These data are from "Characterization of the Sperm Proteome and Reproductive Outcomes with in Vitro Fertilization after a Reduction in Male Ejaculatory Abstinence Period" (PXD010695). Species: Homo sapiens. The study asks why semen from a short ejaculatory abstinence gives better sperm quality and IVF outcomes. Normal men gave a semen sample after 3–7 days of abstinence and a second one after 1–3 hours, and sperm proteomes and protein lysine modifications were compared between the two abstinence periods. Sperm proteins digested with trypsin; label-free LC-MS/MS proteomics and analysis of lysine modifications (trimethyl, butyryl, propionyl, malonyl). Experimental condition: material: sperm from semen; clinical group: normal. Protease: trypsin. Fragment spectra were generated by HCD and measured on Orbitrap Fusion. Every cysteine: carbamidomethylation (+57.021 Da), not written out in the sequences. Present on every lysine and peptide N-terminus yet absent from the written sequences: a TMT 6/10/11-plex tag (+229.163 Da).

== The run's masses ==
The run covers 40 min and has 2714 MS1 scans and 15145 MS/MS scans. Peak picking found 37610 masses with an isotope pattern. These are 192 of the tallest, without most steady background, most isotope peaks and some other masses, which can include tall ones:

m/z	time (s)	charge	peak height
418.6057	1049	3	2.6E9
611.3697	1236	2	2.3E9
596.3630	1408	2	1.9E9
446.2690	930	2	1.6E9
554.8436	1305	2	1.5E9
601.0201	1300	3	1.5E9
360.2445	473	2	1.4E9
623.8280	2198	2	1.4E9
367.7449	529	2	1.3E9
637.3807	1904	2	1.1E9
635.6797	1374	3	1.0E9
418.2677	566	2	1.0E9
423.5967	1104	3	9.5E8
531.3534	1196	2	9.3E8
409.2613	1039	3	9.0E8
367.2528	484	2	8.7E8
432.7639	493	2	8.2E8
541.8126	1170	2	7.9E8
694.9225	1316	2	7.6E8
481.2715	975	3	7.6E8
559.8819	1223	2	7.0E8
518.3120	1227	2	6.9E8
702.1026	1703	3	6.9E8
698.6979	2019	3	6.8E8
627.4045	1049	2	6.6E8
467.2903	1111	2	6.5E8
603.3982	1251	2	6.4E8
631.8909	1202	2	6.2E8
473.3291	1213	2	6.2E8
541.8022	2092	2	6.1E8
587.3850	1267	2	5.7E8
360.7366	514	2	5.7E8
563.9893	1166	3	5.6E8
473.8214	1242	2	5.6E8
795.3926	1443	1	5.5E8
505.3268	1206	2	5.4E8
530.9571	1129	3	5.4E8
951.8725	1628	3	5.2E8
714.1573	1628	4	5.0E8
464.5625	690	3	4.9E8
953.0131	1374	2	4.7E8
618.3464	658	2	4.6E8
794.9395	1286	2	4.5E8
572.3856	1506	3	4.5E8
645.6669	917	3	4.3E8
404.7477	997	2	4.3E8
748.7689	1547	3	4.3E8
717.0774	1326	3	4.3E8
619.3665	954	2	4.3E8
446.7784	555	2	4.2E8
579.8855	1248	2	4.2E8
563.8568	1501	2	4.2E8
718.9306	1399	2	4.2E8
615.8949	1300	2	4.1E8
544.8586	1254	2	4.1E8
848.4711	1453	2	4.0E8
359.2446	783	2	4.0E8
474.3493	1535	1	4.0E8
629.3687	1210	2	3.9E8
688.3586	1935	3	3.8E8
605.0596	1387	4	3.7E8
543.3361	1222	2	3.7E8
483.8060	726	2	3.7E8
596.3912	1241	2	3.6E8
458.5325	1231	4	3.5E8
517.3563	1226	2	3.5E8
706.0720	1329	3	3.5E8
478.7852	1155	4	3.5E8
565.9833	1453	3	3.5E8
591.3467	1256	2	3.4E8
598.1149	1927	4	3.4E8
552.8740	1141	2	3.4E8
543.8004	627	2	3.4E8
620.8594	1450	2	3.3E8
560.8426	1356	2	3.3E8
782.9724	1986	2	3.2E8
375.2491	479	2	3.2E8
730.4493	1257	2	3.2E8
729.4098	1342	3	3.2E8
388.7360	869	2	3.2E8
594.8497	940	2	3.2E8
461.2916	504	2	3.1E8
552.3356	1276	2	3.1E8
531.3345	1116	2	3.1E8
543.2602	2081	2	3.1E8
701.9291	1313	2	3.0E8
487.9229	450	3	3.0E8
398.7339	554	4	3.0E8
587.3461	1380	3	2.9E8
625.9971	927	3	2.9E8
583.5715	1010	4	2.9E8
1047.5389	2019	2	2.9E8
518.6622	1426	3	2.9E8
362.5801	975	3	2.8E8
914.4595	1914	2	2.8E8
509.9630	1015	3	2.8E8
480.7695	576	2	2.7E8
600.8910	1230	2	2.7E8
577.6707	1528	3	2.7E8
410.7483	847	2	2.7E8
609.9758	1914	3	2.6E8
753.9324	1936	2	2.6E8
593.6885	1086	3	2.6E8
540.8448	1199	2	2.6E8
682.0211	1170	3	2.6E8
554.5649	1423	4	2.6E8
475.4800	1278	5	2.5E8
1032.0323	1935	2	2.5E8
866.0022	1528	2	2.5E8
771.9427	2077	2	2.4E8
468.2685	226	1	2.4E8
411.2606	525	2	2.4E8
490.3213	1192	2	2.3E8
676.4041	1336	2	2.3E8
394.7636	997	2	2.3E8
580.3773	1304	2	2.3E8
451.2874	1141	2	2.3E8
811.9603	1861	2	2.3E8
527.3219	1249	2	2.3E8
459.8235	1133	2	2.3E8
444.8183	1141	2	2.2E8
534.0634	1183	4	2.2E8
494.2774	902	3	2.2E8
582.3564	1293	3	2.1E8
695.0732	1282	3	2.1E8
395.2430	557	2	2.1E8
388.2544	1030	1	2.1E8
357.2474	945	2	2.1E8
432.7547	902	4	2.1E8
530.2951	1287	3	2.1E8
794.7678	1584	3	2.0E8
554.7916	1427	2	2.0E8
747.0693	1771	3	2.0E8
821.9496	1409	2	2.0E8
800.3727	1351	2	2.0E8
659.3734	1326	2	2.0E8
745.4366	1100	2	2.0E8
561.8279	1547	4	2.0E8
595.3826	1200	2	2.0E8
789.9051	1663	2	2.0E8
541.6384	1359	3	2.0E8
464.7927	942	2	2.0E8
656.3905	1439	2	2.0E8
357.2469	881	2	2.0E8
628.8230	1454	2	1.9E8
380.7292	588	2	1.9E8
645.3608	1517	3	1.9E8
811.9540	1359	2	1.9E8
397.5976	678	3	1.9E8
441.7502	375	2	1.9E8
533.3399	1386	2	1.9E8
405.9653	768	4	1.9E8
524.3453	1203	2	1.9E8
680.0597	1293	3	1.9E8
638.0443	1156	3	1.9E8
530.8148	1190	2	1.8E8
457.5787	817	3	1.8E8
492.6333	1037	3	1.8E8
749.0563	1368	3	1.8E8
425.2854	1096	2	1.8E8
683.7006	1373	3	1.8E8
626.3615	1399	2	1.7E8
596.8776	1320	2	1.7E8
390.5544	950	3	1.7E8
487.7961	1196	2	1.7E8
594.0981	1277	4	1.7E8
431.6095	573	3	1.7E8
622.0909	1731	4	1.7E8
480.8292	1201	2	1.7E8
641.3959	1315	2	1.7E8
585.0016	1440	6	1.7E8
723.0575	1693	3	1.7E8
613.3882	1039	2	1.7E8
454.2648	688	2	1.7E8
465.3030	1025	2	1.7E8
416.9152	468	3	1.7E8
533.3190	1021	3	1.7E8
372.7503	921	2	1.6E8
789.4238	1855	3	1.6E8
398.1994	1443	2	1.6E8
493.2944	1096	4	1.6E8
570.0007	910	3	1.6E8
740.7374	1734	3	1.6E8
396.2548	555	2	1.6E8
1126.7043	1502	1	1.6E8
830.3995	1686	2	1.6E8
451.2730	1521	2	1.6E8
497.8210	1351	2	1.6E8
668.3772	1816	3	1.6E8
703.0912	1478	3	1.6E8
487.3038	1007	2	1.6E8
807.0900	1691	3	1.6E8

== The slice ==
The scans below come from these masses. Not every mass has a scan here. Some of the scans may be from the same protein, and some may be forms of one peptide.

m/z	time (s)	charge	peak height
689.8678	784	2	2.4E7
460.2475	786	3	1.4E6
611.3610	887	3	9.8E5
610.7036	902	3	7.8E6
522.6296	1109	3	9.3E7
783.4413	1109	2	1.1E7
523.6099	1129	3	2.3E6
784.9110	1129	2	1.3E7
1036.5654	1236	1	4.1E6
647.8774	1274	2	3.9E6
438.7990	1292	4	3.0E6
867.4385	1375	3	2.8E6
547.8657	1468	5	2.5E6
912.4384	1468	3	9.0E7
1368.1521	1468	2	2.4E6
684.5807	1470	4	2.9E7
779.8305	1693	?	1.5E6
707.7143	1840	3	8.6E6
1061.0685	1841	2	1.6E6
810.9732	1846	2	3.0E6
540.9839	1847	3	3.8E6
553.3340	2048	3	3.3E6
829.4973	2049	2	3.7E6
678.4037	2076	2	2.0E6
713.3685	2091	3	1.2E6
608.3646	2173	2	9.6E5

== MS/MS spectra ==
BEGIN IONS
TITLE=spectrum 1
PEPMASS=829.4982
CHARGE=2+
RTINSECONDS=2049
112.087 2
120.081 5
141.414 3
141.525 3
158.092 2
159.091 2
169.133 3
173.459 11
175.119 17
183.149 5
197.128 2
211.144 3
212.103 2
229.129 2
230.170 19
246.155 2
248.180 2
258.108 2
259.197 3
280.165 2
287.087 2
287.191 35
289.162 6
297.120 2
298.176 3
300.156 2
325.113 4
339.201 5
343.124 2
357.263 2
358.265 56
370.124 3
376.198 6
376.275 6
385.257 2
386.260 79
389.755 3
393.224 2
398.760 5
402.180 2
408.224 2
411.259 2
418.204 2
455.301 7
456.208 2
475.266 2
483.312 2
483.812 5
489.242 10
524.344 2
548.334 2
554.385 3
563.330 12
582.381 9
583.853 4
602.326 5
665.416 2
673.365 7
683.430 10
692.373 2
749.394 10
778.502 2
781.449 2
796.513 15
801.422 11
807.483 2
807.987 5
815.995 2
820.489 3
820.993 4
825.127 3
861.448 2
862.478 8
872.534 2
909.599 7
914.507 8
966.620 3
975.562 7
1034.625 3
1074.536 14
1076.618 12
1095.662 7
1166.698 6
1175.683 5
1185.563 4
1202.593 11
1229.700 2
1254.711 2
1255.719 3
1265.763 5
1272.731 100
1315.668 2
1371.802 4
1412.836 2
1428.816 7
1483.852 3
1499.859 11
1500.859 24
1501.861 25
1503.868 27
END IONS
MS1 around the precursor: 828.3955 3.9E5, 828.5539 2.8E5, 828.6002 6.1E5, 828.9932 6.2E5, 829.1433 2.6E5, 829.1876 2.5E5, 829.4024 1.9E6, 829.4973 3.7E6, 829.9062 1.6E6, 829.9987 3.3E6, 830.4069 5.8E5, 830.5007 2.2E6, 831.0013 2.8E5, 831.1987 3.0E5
Interpretation: GVPVTLIGEAVFAR (99%)
Fragment assignments: imm R-NH3 = 112.09, imm F = 120.08, y(1)-NH3 = 158.09, internal VP-CO = 169.13, y(1) = 175.12, internal VP = 197.13, y(2)-NH3 = 229.13, tag ion = 230.17, y(2) = 246.16, internal GEA = 258.11, a(1) = 259.20, internal PVT-H2O = 280.17, b(1) = 287.19, internal PVT = 298.18, internal IGE = 300.16, a(2) = 358.27, y(3)-NH3 = 376.20, b(2) = 386.26, y(3) = 393.22, internal PVTL = 411.26, y(4)-NH3 = 475.27, b(3) = 483.31, internal PVTLI = 524.34, a(4) = 554.39, y(5) = 563.33, b(4) = 582.38, b(5)-H2O = 665.42, b(5) = 683.43, y(6) = 692.37, y(7) = 749.39, b(6)-H2O = 778.50, b(6) = 796.51, prec-H2O 2+ = 820.49, prec-H2O 2+ 13C = 820.99, y(8) = 862.48, b(7) = 909.60, b(8) = 966.62, y(9) = 975.56, y(10) = 1076.62, b(9) = 1095.66, b(10) = 1166.70, y(11) = 1175.68, y(12)-H2O = 1254.71, b(11) = 1265.76, y(12) = 1272.73, y(13) = 1371.80, b(12) = 1412.84

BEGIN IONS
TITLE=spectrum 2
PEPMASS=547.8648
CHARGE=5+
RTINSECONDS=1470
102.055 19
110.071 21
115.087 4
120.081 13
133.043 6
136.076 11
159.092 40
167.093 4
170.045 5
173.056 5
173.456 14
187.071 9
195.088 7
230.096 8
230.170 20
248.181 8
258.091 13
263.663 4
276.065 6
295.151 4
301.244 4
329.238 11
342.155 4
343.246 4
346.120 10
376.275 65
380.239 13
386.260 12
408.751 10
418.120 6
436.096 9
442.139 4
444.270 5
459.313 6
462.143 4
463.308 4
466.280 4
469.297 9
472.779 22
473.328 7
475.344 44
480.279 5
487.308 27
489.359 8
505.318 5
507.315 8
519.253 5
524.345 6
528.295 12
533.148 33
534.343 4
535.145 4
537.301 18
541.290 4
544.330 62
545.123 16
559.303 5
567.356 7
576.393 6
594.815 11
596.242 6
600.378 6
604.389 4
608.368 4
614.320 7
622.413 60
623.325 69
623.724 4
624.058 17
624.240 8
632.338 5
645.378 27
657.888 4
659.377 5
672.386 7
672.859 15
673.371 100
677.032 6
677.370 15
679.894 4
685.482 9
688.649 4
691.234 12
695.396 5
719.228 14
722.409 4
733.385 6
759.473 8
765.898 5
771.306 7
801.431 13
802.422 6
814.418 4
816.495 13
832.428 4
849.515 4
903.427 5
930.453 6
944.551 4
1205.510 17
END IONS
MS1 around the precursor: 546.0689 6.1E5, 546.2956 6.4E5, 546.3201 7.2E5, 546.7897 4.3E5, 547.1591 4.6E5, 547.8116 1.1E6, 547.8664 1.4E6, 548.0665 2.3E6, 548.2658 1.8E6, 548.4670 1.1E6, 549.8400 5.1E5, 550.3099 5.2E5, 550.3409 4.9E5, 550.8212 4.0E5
Interpretation: VGTGEPCCDWVGDEGAGHFVK (99%)
Fragment assignments: imm E = 102.06, imm H = 110.07, imm F = 120.08, imm C(cam) = 133.04, imm W = 159.09, internal GH-CO = 167.09, internal GD = 173.06, internal GE = 187.07, internal GH = 195.09, internal PC-CO = 230.10, tag ion = 230.17, internal PC = 258.09, internal CD = 276.07, a(1) = 301.24, b(1) = 329.24, internal GHF = 342.16, y(1) = 376.28, y(4) 2+ = 380.24, b(2) = 386.26, y(5) 2+ = 408.75, internal PCC = 418.12, internal CCD = 436.10, y(6) 2+ = 444.27, a(3) = 459.31, internal CDW = 462.14, b(3)-H2O = 469.30, y(7) 2+ = 472.78, y(2) = 475.34, b(3) = 487.31, y(8)-H2O 2+ = 528.30, internal PCCD = 533.15, y(8) 2+ = 537.30, b(4) = 544.33, y(9) 2+ = 594.82, y(10)-H2O 2+ = 614.32, y(3) = 622.41, y(10) 2+ = 623.33, a(5) = 645.38, y(11) 2+ = 672.86, b(5) = 673.37, internal PCCDW = 719.23, y(4) = 759.47, y(12) 2+ = 765.90, y(5) = 816.50, y(14) 2+ = 903.43, b(7) = 930.45, y(7) = 944.55, b(9) = 1205.51
Probable co-eluting peptide: NQSLEFSTMK (3+), giving y(2) = 507.32, b(3) = 559.30, y(3) = 608.37, b(4) = 672.39, y(4) = 695.40, b(5) = 801.43

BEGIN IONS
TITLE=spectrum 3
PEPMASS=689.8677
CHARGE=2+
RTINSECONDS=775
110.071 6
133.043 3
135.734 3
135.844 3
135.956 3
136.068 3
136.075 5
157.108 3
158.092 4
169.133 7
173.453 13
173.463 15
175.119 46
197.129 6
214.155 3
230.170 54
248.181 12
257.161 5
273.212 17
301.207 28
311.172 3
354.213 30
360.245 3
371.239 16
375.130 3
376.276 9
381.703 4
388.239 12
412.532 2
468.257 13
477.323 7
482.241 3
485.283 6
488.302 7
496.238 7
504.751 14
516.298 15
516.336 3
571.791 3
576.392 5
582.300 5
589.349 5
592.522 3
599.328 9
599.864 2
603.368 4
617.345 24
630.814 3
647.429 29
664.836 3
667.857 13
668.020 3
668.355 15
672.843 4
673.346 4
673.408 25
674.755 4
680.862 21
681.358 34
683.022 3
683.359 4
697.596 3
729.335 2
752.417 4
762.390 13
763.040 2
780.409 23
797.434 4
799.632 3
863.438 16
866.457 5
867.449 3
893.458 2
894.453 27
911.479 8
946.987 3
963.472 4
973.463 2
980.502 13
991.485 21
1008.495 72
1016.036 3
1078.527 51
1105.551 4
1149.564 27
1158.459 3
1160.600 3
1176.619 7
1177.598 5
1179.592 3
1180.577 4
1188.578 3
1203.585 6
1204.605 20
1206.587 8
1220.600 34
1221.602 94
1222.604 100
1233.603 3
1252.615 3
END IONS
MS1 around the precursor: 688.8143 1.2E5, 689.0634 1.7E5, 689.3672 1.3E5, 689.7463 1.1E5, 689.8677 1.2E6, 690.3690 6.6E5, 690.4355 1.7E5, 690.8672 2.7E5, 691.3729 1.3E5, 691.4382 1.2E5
Interpretation: ASQTYNNPVR (99%)
Fragment assignments: imm Y = 136.08, y(1)-H2O = 157.11, y(1)-NH3 = 158.09, internal PV-CO = 169.13, y(1) = 175.12, internal PV = 197.13, tag ion = 230.17, y(2)-NH3 = 257.16, a(1) = 273.21, b(1) = 301.21, internal NPV = 311.17, y(3)-NH3 = 354.21, a(2) = 360.25, y(3) = 371.24, b(2) = 388.24, y(4)-NH3 = 468.26, y(4) = 485.28, a(3) = 488.30, b(3) = 516.30, y(5)-NH3 = 582.30, a(4) = 589.35, y(5) = 599.33, b(4) = 617.35, prec-H2O 2+ = 680.86, prec-NH3 2+ = 681.36, a(5) = 752.42, y(6) = 762.39, b(5) = 780.41, y(7) = 863.44, a(6) = 866.46, b(6) = 894.45, a(7) = 980.50, b(7) = 1008.50, y(9) = 1078.53, b(8) = 1105.55, a(9) = 1176.62, b(9) = 1204.61

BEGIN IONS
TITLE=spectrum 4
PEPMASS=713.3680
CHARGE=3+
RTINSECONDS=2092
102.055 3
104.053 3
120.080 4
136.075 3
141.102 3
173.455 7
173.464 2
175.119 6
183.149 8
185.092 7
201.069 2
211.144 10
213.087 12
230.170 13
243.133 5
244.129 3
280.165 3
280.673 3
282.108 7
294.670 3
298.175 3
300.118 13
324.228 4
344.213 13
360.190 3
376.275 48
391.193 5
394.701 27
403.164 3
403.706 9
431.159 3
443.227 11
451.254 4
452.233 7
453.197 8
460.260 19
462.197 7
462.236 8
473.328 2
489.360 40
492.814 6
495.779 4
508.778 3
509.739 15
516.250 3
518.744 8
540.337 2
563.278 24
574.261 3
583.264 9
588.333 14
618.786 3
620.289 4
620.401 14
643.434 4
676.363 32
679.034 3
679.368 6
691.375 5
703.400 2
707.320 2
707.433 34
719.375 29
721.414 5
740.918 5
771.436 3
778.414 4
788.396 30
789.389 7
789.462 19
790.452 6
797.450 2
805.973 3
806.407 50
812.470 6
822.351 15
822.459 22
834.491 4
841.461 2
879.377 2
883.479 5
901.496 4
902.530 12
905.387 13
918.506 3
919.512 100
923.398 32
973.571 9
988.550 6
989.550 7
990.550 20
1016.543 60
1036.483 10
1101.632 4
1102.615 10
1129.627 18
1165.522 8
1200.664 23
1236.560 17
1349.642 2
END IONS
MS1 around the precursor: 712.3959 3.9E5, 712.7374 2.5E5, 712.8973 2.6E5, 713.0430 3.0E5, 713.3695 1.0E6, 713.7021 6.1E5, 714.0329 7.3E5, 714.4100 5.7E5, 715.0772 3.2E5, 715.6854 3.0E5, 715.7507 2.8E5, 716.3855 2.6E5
Interpretation: TCESDTLEALLLTASER (98%)
Fragment assignments: imm E = 102.06, y(1) = 175.12, tag ion = 230.17, y(3) = 391.19, y(4) = 462.24, y(5) = 563.28, b(3) = 620.29, y(6) = 676.36, b(4) = 707.32, y(7)-H2O = 771.44, b(5) = 822.35, y(8) = 902.53, b(6)-H2O = 905.39, b(6) = 923.40, y(9) = 973.57, b(7) = 1036.48, y(10) = 1102.62, b(8) = 1165.52, b(9) = 1236.56, b(10) = 1349.64

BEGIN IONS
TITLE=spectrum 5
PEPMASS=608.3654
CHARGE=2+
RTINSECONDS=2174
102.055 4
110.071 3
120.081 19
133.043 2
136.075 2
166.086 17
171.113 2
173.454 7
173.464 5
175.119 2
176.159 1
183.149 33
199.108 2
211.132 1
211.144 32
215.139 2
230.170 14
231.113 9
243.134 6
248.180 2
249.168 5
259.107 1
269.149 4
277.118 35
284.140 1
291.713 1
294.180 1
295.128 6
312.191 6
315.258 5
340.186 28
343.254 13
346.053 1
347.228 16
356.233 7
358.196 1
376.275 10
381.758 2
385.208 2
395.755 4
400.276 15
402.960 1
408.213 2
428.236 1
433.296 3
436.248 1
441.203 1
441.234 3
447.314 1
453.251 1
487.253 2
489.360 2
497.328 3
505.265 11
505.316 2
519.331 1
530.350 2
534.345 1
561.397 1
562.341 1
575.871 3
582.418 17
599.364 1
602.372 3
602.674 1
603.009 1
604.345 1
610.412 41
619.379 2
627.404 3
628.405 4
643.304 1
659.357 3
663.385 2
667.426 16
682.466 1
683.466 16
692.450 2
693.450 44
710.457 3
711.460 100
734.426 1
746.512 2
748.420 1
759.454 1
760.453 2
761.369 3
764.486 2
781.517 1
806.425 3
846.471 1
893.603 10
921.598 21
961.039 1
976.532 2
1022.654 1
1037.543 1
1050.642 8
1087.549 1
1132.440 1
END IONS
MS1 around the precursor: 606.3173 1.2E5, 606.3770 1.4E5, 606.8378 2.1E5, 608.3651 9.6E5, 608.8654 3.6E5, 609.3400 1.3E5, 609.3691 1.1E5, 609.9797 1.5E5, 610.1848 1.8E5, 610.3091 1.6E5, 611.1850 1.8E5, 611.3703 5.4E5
Interpretation: IGPITPLEF (99%)
Fragment assignments: imm E = 102.06, imm F = 120.08, y(1) = 166.09, internal TP-CO = 171.11, internal PI-CO = 183.15, internal TP = 199.11, internal PI = 211.14, internal IT = 215.14, tag ion = 230.17, internal LE = 243.13, y(2)-H2O = 277.12, internal PIT-H2O = 294.18, y(2) = 295.13, internal PIT = 312.19, a(1) = 315.26, internal PLE = 340.19, b(1) = 343.25, b(2) = 400.28, y(3) = 408.21, internal TPLE = 441.23, y(4)-H2O = 487.25, b(3) = 497.33, y(4) = 505.27, a(4) = 582.42, b(4) = 610.41, a(5) = 683.47, b(5)-H2O = 693.45, b(5) = 711.46, a(7) = 893.60, b(7) = 921.60, b(8) = 1050.64

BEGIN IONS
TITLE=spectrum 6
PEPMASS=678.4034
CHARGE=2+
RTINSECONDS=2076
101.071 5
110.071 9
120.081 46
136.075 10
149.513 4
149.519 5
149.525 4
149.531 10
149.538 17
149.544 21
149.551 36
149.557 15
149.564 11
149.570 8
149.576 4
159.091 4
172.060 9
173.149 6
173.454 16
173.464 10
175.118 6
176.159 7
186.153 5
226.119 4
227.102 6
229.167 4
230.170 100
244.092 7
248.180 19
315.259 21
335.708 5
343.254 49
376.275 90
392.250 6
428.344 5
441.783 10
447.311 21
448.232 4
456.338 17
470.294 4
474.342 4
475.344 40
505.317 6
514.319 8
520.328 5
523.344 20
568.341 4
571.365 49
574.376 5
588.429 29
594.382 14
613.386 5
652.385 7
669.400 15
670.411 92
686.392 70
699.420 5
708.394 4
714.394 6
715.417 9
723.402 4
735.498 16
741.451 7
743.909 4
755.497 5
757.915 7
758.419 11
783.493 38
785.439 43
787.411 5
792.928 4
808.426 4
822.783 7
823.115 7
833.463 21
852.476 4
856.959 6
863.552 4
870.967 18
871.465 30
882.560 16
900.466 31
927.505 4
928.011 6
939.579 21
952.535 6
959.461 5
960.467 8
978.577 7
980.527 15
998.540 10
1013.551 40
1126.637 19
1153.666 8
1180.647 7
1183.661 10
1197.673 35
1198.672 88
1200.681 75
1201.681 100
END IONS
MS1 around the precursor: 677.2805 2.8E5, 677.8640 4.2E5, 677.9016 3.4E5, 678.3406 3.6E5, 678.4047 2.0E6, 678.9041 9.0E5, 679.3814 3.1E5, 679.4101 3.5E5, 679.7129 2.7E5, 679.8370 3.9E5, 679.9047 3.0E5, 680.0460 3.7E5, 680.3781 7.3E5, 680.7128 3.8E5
Interpretation: LLDDFFK (99%)
Fragment assignments: imm F = 120.08, tag ion = 230.17, a(1) = 315.26, b(1) = 343.25, y(1) = 376.28, a(2) = 428.34, b(2) = 456.34, y(2) = 523.34, b(3) = 571.37, prec-H2O 2+ = 669.40, y(3) = 670.41, b(4) = 686.39, y(4) = 785.44, b(5) = 833.46, y(5) = 900.47, a(6) = 952.54, b(6) = 980.53, y(6) = 1013.55

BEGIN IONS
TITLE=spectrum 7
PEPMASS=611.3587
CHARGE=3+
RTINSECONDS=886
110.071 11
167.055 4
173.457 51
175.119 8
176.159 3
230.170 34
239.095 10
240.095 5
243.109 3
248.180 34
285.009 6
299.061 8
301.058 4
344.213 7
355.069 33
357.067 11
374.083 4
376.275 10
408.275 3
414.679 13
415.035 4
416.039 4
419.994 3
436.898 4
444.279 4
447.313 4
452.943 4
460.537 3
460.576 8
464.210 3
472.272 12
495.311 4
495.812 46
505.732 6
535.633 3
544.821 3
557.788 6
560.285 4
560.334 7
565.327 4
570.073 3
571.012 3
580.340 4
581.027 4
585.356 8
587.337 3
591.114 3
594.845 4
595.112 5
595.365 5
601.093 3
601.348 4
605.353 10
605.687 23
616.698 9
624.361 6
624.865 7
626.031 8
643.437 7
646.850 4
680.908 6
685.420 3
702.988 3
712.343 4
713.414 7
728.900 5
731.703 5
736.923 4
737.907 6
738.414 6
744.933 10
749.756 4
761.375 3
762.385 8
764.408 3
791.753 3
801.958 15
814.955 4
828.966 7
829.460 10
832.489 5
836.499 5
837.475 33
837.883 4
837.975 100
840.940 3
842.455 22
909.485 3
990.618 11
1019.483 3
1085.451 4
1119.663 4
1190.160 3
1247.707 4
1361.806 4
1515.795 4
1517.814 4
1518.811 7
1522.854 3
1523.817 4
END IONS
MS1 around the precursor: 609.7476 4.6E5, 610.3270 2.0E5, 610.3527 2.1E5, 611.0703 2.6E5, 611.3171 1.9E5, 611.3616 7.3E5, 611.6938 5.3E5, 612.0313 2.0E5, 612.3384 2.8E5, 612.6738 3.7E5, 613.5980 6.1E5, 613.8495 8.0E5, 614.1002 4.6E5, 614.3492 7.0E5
Interpretation: NQIQEPCKK (99%)
Fragment assignments: tag ion = 230.17, b(1) = 344.21, y(1) = 376.28, a(2) = 444.28, b(2) = 472.27, y(4) 2+ = 495.81, y(5) 2+ = 560.33, b(3) = 585.36, prec-H2O 3+ = 605.35, prec-NH3 3+ = 605.69, y(6) 2+ = 624.36, y(6) 2+ 13C = 624.87, y(7) 2+ = 680.91, a(4) = 685.42, b(4) = 713.41, b(8) 2+ = 728.90, y(8) 2+ = 744.93, b(5) = 842.46, y(4) = 990.62, y(5) = 1119.66, y(6) = 1247.71

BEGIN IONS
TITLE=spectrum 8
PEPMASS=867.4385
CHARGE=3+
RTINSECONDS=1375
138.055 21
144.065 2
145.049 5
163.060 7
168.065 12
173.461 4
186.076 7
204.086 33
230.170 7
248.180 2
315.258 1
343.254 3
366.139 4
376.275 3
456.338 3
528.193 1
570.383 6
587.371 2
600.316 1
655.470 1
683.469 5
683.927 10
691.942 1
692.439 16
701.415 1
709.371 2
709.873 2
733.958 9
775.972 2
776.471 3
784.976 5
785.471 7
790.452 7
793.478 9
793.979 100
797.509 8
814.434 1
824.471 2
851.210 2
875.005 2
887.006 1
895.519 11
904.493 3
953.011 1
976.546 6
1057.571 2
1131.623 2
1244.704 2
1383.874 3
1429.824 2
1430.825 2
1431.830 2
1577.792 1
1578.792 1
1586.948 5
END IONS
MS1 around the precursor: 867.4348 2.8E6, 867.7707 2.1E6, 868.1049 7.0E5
Interpretation: LLNINPN[+1216.4229]K (90%)
Fragment assignments: ox HexNAc fragment = 138.06, ox HexNAc fragment = 144.07, ox HexNAc-2H2O = 168.07, ox HexNAc-H2O = 186.08, ox HexNAc = 204.09, tag ion = 230.17, a(1) = 315.26, b(1) = 343.25, ox HexHexNAc = 366.14, y(1) = 376.28, b(2) = 456.34, ox Hex2HexNAc = 528.19, b(3) = 570.38, y(3) = 587.37, a(4) = 655.47, b(4) = 683.47, Y0 2+ = 692.44, y(4) = 701.42, Y1 2+ = 793.98, b(5) = 797.51, Y2 2+ = 895.52, Y3 2+ = 976.55, Y4 2+ = 1057.57, Y0 = 1383.87, Y1 = 1586.95

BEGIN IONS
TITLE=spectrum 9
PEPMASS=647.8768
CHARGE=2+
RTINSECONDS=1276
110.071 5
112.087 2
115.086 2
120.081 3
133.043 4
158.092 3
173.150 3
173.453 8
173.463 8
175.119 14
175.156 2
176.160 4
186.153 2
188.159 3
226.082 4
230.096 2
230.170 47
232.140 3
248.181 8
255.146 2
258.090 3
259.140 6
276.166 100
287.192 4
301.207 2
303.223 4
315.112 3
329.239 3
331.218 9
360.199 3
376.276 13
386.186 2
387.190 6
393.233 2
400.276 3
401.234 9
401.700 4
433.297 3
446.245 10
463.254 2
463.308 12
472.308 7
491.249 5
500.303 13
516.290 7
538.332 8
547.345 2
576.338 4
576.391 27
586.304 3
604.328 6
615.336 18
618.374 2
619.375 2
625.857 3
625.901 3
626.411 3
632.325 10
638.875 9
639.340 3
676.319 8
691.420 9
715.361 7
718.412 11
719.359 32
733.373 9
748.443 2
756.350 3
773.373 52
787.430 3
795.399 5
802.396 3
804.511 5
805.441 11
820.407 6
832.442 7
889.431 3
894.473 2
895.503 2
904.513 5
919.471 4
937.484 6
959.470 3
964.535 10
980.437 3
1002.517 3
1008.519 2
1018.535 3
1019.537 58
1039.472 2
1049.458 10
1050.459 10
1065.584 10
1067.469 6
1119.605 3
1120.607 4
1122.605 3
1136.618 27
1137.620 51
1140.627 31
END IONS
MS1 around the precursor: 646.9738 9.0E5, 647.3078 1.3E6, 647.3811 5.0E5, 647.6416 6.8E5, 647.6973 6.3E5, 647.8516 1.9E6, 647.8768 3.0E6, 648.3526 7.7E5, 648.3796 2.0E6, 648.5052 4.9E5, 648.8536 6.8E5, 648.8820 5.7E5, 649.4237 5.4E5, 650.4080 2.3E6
Interpretation: TCLDLSK (99%)
Fragment assignments: imm C(cam) = 133.04, tag ion = 230.17, a(1) = 303.22, b(1) = 331.22, y(1) = 376.28, a(2) = 463.25, y(2) = 463.31, b(2) = 491.25, a(3) = 576.34, y(3) = 576.39, b(3) = 604.33, prec-H2O 2+ = 638.88, y(4) = 691.42, b(4) = 719.36, y(5) = 804.51, b(5) = 832.44, b(6) = 919.47, y(6) = 964.54

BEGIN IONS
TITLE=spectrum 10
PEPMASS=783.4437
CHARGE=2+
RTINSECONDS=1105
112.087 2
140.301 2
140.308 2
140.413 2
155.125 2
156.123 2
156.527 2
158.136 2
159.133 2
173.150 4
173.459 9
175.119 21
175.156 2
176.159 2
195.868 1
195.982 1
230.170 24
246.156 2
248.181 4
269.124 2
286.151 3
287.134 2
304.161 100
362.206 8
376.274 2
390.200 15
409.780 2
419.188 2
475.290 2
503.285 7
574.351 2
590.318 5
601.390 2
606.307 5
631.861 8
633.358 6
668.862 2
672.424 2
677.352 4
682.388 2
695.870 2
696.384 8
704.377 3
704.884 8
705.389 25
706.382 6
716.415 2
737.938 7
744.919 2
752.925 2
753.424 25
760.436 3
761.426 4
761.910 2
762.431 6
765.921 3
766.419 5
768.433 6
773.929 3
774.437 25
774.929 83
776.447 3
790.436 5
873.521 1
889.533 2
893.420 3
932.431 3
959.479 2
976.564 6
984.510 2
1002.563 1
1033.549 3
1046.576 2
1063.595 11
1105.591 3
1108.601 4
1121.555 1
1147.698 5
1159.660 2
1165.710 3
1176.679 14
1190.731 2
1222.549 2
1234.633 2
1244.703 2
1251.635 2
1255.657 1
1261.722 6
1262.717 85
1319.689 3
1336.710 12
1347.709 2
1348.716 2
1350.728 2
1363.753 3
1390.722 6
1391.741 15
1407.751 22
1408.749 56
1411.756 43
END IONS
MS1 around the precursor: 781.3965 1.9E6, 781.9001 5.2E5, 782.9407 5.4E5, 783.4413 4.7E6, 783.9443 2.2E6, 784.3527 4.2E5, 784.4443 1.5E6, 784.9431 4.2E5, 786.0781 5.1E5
Interpretation: CLSSLKDER (99%)
Fragment assignments: imm R-NH3 = 112.09, y(1) = 175.12, tag ion = 230.17, y(2)-H2O = 286.15, y(2)-NH3 = 287.13, y(2) = 304.16, a(1) = 362.21, b(1) = 390.20, y(3) = 419.19, a(2) = 475.29, b(2) = 503.29, b(6) 2+ = 574.35, b(3) = 590.32, b(7) 2+ = 631.86, b(4) = 677.35, b(8) 2+ = 696.38, prec-H2O 2+ = 774.44, prec-NH3 2+ = 774.93, y(4) = 776.45, b(5) = 790.44, y(5) = 889.53, y(6) = 976.56, y(7)-NH3 = 1046.58, y(7) = 1063.60, b(6) = 1147.70, y(8)-NH3 = 1159.66, y(8) = 1176.68, b(7)-H2O = 1244.70, b(7) = 1262.72

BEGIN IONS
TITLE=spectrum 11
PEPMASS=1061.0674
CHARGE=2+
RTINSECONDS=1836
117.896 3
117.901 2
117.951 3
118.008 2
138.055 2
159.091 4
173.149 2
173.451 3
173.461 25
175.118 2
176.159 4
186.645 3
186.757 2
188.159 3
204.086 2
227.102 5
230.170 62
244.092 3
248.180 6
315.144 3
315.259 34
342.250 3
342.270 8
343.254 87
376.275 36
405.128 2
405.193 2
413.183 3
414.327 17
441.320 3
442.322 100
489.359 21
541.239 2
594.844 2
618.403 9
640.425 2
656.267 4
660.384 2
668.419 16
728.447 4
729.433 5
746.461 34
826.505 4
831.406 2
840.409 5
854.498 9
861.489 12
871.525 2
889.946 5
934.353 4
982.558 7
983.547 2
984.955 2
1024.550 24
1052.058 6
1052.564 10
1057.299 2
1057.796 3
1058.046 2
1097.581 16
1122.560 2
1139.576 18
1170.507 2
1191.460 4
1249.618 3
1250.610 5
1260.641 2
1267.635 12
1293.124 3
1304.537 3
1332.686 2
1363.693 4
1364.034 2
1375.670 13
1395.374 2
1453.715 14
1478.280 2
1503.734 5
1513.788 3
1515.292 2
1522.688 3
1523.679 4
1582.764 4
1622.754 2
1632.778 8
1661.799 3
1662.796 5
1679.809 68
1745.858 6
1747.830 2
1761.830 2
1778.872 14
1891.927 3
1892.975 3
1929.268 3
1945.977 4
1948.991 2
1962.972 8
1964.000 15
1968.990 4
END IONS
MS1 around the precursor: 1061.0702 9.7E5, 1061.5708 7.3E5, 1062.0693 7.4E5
Interpretation: IVPEWQDYDQEIK (99%)
Fragment assignments: imm W = 159.09, internal PE = 227.10, tag ion = 230.17, internal QD = 244.09, internal WQ = 315.14, a(1) = 315.26, b(1) = 343.25, y(1) = 376.28, internal PEW = 413.18, a(2) = 414.33, b(2) = 442.32, y(2) = 489.36, internal PEWQ = 541.24, y(3) = 618.40, a(4) = 640.43, internal PEWQD = 656.27, b(4) = 668.42, y(4)-H2O = 728.45, y(4)-NH3 = 729.43, y(4) = 746.46, a(5) = 826.51, y(11)-H2O 2+ = 831.41, y(11) 2+ = 840.41, b(5) = 854.50, y(5) = 861.49, y(12) 2+ = 889.95, b(6) = 982.56, y(6) = 1024.55, prec-H2O 2+ = 1052.06, prec-H2O 2+ 13C = 1052.56, b(7) = 1097.58, y(7)-NH3 = 1122.56, y(7) = 1139.58, y(8)-H2O = 1249.62, y(8)-NH3 = 1250.61, b(8) = 1260.64, y(8) = 1267.64, b(9) = 1375.67, y(9) = 1453.72, b(10) = 1503.73, y(10) = 1582.76, b(11) = 1632.78, y(11)-H2O = 1661.80, y(11)-NH3 = 1662.80, y(11) = 1679.81, b(12) = 1745.86, y(12) = 1778.87

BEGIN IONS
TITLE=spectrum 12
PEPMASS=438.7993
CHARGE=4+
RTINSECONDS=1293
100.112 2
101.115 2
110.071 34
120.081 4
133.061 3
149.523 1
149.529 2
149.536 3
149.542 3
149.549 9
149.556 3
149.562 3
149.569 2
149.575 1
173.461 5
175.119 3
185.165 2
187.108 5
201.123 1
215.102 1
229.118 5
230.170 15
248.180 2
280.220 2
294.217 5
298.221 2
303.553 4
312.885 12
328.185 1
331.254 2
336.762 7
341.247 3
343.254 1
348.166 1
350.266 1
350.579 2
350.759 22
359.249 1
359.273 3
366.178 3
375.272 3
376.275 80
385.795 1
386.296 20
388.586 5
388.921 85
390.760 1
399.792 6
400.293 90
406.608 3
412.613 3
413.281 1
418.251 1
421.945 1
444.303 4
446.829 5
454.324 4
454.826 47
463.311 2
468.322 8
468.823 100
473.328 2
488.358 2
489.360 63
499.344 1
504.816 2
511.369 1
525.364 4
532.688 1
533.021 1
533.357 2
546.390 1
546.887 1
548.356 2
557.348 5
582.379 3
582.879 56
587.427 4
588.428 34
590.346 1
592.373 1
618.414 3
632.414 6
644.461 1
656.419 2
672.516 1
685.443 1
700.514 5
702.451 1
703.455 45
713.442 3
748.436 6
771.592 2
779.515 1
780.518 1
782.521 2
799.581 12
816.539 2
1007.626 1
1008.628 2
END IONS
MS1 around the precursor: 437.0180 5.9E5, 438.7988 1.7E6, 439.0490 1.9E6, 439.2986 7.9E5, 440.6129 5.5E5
Interpretation: KLVHIDVIK (99%)
Fragment assignments: imm H = 110.07, internal DV-CO = 187.11, internal ID-CO = 201.12, internal DV = 215.10, internal ID = 229.12, tag ion = 230.17, b(1) 2+ = 294.22, b(4) 3+ = 312.89, internal IDV = 328.19, b(5) 3+ = 350.58, b(2) 2+ = 350.76, y(1)-NH3 = 359.25, internal HID = 366.18, y(1) = 376.28, b(6) 3+ = 388.92, b(3) 2+ = 400.29, b(7) 3+ = 421.95, b(4) 2+ = 468.82, y(2) = 489.36, b(5) 2+ = 525.36, b(6) 2+ = 582.88, b(1) = 587.43, y(3) = 588.43, b(7) 2+ = 632.41, a(2) = 672.52, y(4)-H2O = 685.44, b(2) = 700.51, y(4) = 703.46, a(3) = 771.59, b(3) = 799.58, y(5) = 816.54

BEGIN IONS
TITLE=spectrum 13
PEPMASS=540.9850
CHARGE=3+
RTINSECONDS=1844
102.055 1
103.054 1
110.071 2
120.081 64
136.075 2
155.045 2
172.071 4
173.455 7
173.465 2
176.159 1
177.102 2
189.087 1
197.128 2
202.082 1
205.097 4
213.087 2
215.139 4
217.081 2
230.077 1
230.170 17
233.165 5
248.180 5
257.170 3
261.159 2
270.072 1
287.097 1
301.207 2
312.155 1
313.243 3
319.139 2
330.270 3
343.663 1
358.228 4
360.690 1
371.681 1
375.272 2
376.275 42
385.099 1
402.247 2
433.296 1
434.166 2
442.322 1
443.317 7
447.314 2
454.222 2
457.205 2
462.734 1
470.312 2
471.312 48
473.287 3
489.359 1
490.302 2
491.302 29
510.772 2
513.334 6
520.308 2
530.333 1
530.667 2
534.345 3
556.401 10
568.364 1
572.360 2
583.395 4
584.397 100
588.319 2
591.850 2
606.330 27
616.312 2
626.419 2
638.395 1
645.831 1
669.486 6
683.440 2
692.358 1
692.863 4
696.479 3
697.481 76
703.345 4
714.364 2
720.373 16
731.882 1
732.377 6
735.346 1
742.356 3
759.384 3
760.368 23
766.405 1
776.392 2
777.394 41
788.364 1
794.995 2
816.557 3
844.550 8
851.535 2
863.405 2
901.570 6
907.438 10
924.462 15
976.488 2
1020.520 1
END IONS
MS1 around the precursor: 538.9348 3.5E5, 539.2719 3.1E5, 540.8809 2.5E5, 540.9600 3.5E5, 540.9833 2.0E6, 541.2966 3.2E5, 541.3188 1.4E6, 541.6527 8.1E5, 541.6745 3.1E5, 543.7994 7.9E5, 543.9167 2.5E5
Interpretation: AGLILFGNDDK (99%)
Fragment assignments: imm F = 120.08, internal GN = 172.07, internal FG-CO = 177.10, internal ND-CO = 202.08, internal FG = 205.10, internal ND = 230.08, tag ion = 230.17, internal LF-CO = 233.17, internal LF = 261.16, internal GND = 287.10, b(1) = 301.21, internal FGN = 319.14, b(2) = 358.23, y(4) 2+ = 360.69, y(1) = 376.28, internal FGND = 434.17, a(3) = 443.32, y(6)-NH3 2+ = 454.22, y(6) 2+ = 462.73, b(3) = 471.31, y(2)-H2O = 473.29, y(2) = 491.30, a(4) = 556.40, b(4) = 584.40, y(3)-H2O = 588.32, y(3) = 606.33, a(5) = 669.49, b(5) = 697.48, y(4)-NH3 = 703.35, y(4) = 720.37, y(5)-H2O = 759.38, y(5)-NH3 = 760.37, y(5) = 777.39, a(6) = 816.56, b(6) = 844.55, b(7) = 901.57, y(6)-NH3 = 907.44, y(6) = 924.46, y(7)-NH3 = 1020.52

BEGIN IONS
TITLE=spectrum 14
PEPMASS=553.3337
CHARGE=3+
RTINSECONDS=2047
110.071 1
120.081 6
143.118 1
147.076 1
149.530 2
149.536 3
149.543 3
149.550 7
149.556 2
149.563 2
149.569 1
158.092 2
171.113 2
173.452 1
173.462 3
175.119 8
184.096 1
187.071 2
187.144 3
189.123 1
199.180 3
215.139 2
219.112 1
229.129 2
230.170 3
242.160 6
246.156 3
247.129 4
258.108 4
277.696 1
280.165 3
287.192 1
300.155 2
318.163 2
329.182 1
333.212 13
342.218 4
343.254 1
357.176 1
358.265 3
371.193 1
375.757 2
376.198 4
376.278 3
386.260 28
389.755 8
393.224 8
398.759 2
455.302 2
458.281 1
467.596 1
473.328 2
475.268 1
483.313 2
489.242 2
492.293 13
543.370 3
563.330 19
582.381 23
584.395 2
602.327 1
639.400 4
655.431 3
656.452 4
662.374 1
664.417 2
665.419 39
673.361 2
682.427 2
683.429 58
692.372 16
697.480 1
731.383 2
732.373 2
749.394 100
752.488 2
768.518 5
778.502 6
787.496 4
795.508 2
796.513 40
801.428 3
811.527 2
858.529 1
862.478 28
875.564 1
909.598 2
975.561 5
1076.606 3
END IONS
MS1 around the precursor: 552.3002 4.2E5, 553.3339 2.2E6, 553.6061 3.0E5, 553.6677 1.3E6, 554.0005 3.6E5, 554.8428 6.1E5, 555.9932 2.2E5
The same neutral mass as scan 1, at another charge and at about the same time. Shared peaks include that scan's y(2), y(3), y(5), y(6), y(7), y(8), y(9) and y(10).
Interpretation: GVPVTLIGEAVFAR (99%)
Fragment assignments: imm F = 120.08, internal IG-CO = 143.12, y(1)-NH3 = 158.09, internal IG = 171.11, y(1) = 175.12, internal GE = 187.07, internal TL-CO = 187.14, internal TL = 215.14, internal FA = 219.11, y(2)-NH3 = 229.13, tag ion = 230.17, y(2) = 246.16, internal GEA = 258.11, b(1) = 287.19, internal IGE = 300.16, internal GEAV = 357.18, a(2) = 358.27, internal IGEA = 371.19, y(3)-NH3 = 376.20, b(2) = 386.26, y(3) = 393.22, y(4)-NH3 = 475.27, b(3) = 483.31, y(4) = 492.29, y(5) = 563.33, b(4) = 582.38, a(5) = 655.43, b(5)-H2O = 665.42, b(5) = 683.43, y(6) = 692.37, y(7)-H2O = 731.38, y(7)-NH3 = 732.37, y(7) = 749.39, a(6) = 768.52, b(6)-H2O = 778.50, b(6) = 796.51, y(8) = 862.48, b(7) = 909.60, y(9) = 975.56, y(10) = 1076.61

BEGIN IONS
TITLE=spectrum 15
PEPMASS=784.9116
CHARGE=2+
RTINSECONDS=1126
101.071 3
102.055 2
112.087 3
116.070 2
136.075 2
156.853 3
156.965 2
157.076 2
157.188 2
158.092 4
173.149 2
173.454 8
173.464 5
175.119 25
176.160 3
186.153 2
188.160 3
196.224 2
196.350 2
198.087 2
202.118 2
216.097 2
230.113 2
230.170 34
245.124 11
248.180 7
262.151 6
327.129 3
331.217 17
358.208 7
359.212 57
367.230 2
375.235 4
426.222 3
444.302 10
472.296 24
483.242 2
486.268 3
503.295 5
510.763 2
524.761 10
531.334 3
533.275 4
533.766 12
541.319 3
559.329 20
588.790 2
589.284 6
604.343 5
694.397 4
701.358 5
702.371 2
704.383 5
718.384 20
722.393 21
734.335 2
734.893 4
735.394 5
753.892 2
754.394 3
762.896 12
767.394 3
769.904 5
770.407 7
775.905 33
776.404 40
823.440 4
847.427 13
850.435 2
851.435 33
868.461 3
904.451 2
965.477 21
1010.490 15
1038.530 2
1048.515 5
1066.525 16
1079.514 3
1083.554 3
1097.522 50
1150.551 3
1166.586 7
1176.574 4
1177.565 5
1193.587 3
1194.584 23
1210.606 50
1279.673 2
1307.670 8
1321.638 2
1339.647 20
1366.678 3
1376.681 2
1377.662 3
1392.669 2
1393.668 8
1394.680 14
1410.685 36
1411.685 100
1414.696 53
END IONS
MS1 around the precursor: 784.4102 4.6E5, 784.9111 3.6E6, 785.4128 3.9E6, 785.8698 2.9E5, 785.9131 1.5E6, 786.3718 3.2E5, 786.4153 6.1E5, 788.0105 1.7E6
Interpretation: EISYENTQISR (99%)
Fragment assignments: imm Q = 101.07, imm E = 102.06, imm R-NH3 = 112.09, imm Y = 136.08, y(1)-NH3 = 158.09, y(1) = 175.12, internal NT-H2O = 198.09, internal TQ-CO = 202.12, internal NT = 216.10, internal TQ = 230.11, tag ion = 230.17, y(2)-NH3 = 245.12, y(2) = 262.15, a(1) = 331.22, y(3)-NH3 = 358.21, b(1) = 359.21, y(3) = 375.24, a(2) = 444.30, b(2) = 472.30, y(4)-NH3 = 486.27, y(4) = 503.30, a(3) = 531.33, b(3)-H2O = 541.32, b(3) = 559.33, y(5) = 604.34, a(4) = 694.40, y(6)-NH3 = 701.36, b(4)-H2O = 704.38, y(6) = 718.38, b(4) = 722.39, prec-H2O 2+ = 775.91, prec-H2O 2+ 13C = 776.40, a(5) = 823.44, y(7) = 847.43, b(5) = 851.44, b(6) = 965.48, y(8) = 1010.49, a(7) = 1038.53, b(7)-H2O = 1048.52, b(7) = 1066.53, y(9)-H2O = 1079.51, y(9) = 1097.52, a(8) = 1166.59, b(8)-H2O = 1176.57, b(8)-NH3 = 1177.57, y(10)-NH3 = 1193.59, b(8) = 1194.58, y(10) = 1210.61, a(9) = 1279.67, b(9) = 1307.67, b(10)-H2O = 1376.68, b(10)-NH3 = 1377.66

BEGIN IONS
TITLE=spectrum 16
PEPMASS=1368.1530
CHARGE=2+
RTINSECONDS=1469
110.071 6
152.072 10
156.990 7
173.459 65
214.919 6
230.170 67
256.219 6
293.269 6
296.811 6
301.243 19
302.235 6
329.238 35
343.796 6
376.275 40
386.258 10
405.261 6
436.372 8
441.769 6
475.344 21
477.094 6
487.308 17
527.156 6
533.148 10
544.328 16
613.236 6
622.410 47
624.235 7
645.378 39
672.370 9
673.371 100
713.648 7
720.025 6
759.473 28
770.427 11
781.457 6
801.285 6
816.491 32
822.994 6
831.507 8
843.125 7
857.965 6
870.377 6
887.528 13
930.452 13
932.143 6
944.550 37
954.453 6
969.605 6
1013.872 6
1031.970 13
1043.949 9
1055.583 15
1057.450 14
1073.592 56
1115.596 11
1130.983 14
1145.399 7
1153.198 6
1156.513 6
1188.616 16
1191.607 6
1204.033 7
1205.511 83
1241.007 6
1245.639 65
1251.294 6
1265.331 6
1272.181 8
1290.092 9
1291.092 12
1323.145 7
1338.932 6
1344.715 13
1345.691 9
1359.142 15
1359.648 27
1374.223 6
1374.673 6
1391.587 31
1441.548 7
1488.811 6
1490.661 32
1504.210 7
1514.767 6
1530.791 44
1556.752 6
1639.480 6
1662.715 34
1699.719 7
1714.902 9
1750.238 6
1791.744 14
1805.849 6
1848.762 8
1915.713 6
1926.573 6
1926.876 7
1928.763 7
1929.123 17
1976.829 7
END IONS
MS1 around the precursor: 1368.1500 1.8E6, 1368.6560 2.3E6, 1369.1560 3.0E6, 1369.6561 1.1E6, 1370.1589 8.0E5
Same neutral mass as scan 2, in a different charge state and at about the same time. Recurring here: scan 2's b(7), b(9), y(1), y(2), y(3), y(4), y(5) and y(7).
Interpretation: VGTGEPCCDWVGDEGAGHFVK (99%)
Fragment assignments: imm H = 110.07, tag ion = 230.17, a(1) = 301.24, b(1) = 329.24, y(1) = 376.28, b(2) = 386.26, y(2) = 475.34, b(3) = 487.31, internal PCCD = 533.15, b(4) = 544.33, y(3) = 622.41, a(5) = 645.38, b(5) = 673.37, y(4) = 759.47, b(6) = 770.43, y(5) = 816.49, y(6) = 887.53, b(7) = 930.45, y(7) = 944.55, y(16) 2+ = 1031.97, y(8)-H2O = 1055.58, b(18) 2+ = 1057.45, y(8) = 1073.59, b(19) 2+ = 1130.98, y(9) = 1188.62, y(20) 2+ = 1204.03, b(9) = 1205.51, y(10) = 1245.64, y(11) = 1344.72, prec-H2O 2+ = 1359.14, prec-NH3 2+ = 1359.65, b(10) = 1391.59, b(11) = 1490.66, y(12) = 1530.79, b(13) = 1662.72, b(14) = 1791.74, y(14) = 1805.85, b(15) = 1848.76, b(17) = 1976.83

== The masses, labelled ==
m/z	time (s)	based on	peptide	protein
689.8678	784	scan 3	ASQTYNNPVR	DNAI1
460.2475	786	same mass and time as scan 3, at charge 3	ASQTYNNPVR	DNAI1
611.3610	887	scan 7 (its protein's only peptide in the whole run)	NQIQEPCKK	IFIH1 (rests on one peptide)
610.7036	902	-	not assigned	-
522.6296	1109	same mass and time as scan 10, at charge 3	CLSSLKDER	PGD
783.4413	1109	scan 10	CLSSLKDER	PGD
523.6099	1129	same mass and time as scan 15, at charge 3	EISYENTQISR	UGGT1
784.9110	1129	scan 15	EISYENTQISR	UGGT1
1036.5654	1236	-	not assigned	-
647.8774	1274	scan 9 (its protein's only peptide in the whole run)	TCLDLSK	ICA1 (rests on one peptide)
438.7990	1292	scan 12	KLVHIDVIK	DNAI1
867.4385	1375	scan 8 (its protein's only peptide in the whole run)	LLNINPN[+1216.4229]K	LAMP1 (rests on one peptide)
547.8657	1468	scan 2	VGTGEPCCDWVGDEGAGHFVK	PGD
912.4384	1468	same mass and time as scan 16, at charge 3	VGTGEPCCDWVGDEGAGHFVK	PGD
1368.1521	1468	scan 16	VGTGEPCCDWVGDEGAGHFVK	PGD
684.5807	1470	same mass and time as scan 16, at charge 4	VGTGEPCCDWVGDEGAGHFVK	PGD
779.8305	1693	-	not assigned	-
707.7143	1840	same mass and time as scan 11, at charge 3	IVPEWQDYDQEIK	UGGT1
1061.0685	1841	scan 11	IVPEWQDYDQEIK	UGGT1
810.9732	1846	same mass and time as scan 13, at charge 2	AGLILFGNDDK	ALDH1L1
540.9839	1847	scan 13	AGLILFGNDDK	ALDH1L1
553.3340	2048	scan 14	GVPVTLIGEAVFAR	PGD
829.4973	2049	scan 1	GVPVTLIGEAVFAR	PGD
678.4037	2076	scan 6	LLDDFFK	PGD
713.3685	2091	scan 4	TCESDTLEALLLTASER	UGGT1
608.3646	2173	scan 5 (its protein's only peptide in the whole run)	IGPITPLEF	BLMH (rests on one peptide)

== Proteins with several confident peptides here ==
- Scans 1, 2, 6, 10, 14 and 16: 4 peptides of 6-phosphogluconate dehydrogenase, decarboxylating (PGD, P52209). These scans cover residues 164-184, 275-297 and 390-396 of its 483 residues.
- Scans 3 and 12: 2 peptides of Dynein axonemal intermediate chain 1 (DNAI1, Q9UI46). These scans cover residues 198-207 and 469-477 of its 699 residues.
- Scans 4, 11 and 15: 3 peptides of UDP-glucose:glycoprotein glucosyltransferase 1 (UGGT1, Q9NYU2). These scans cover residues 158-174, 802-812 and 1509-1521 of its 1555 residues.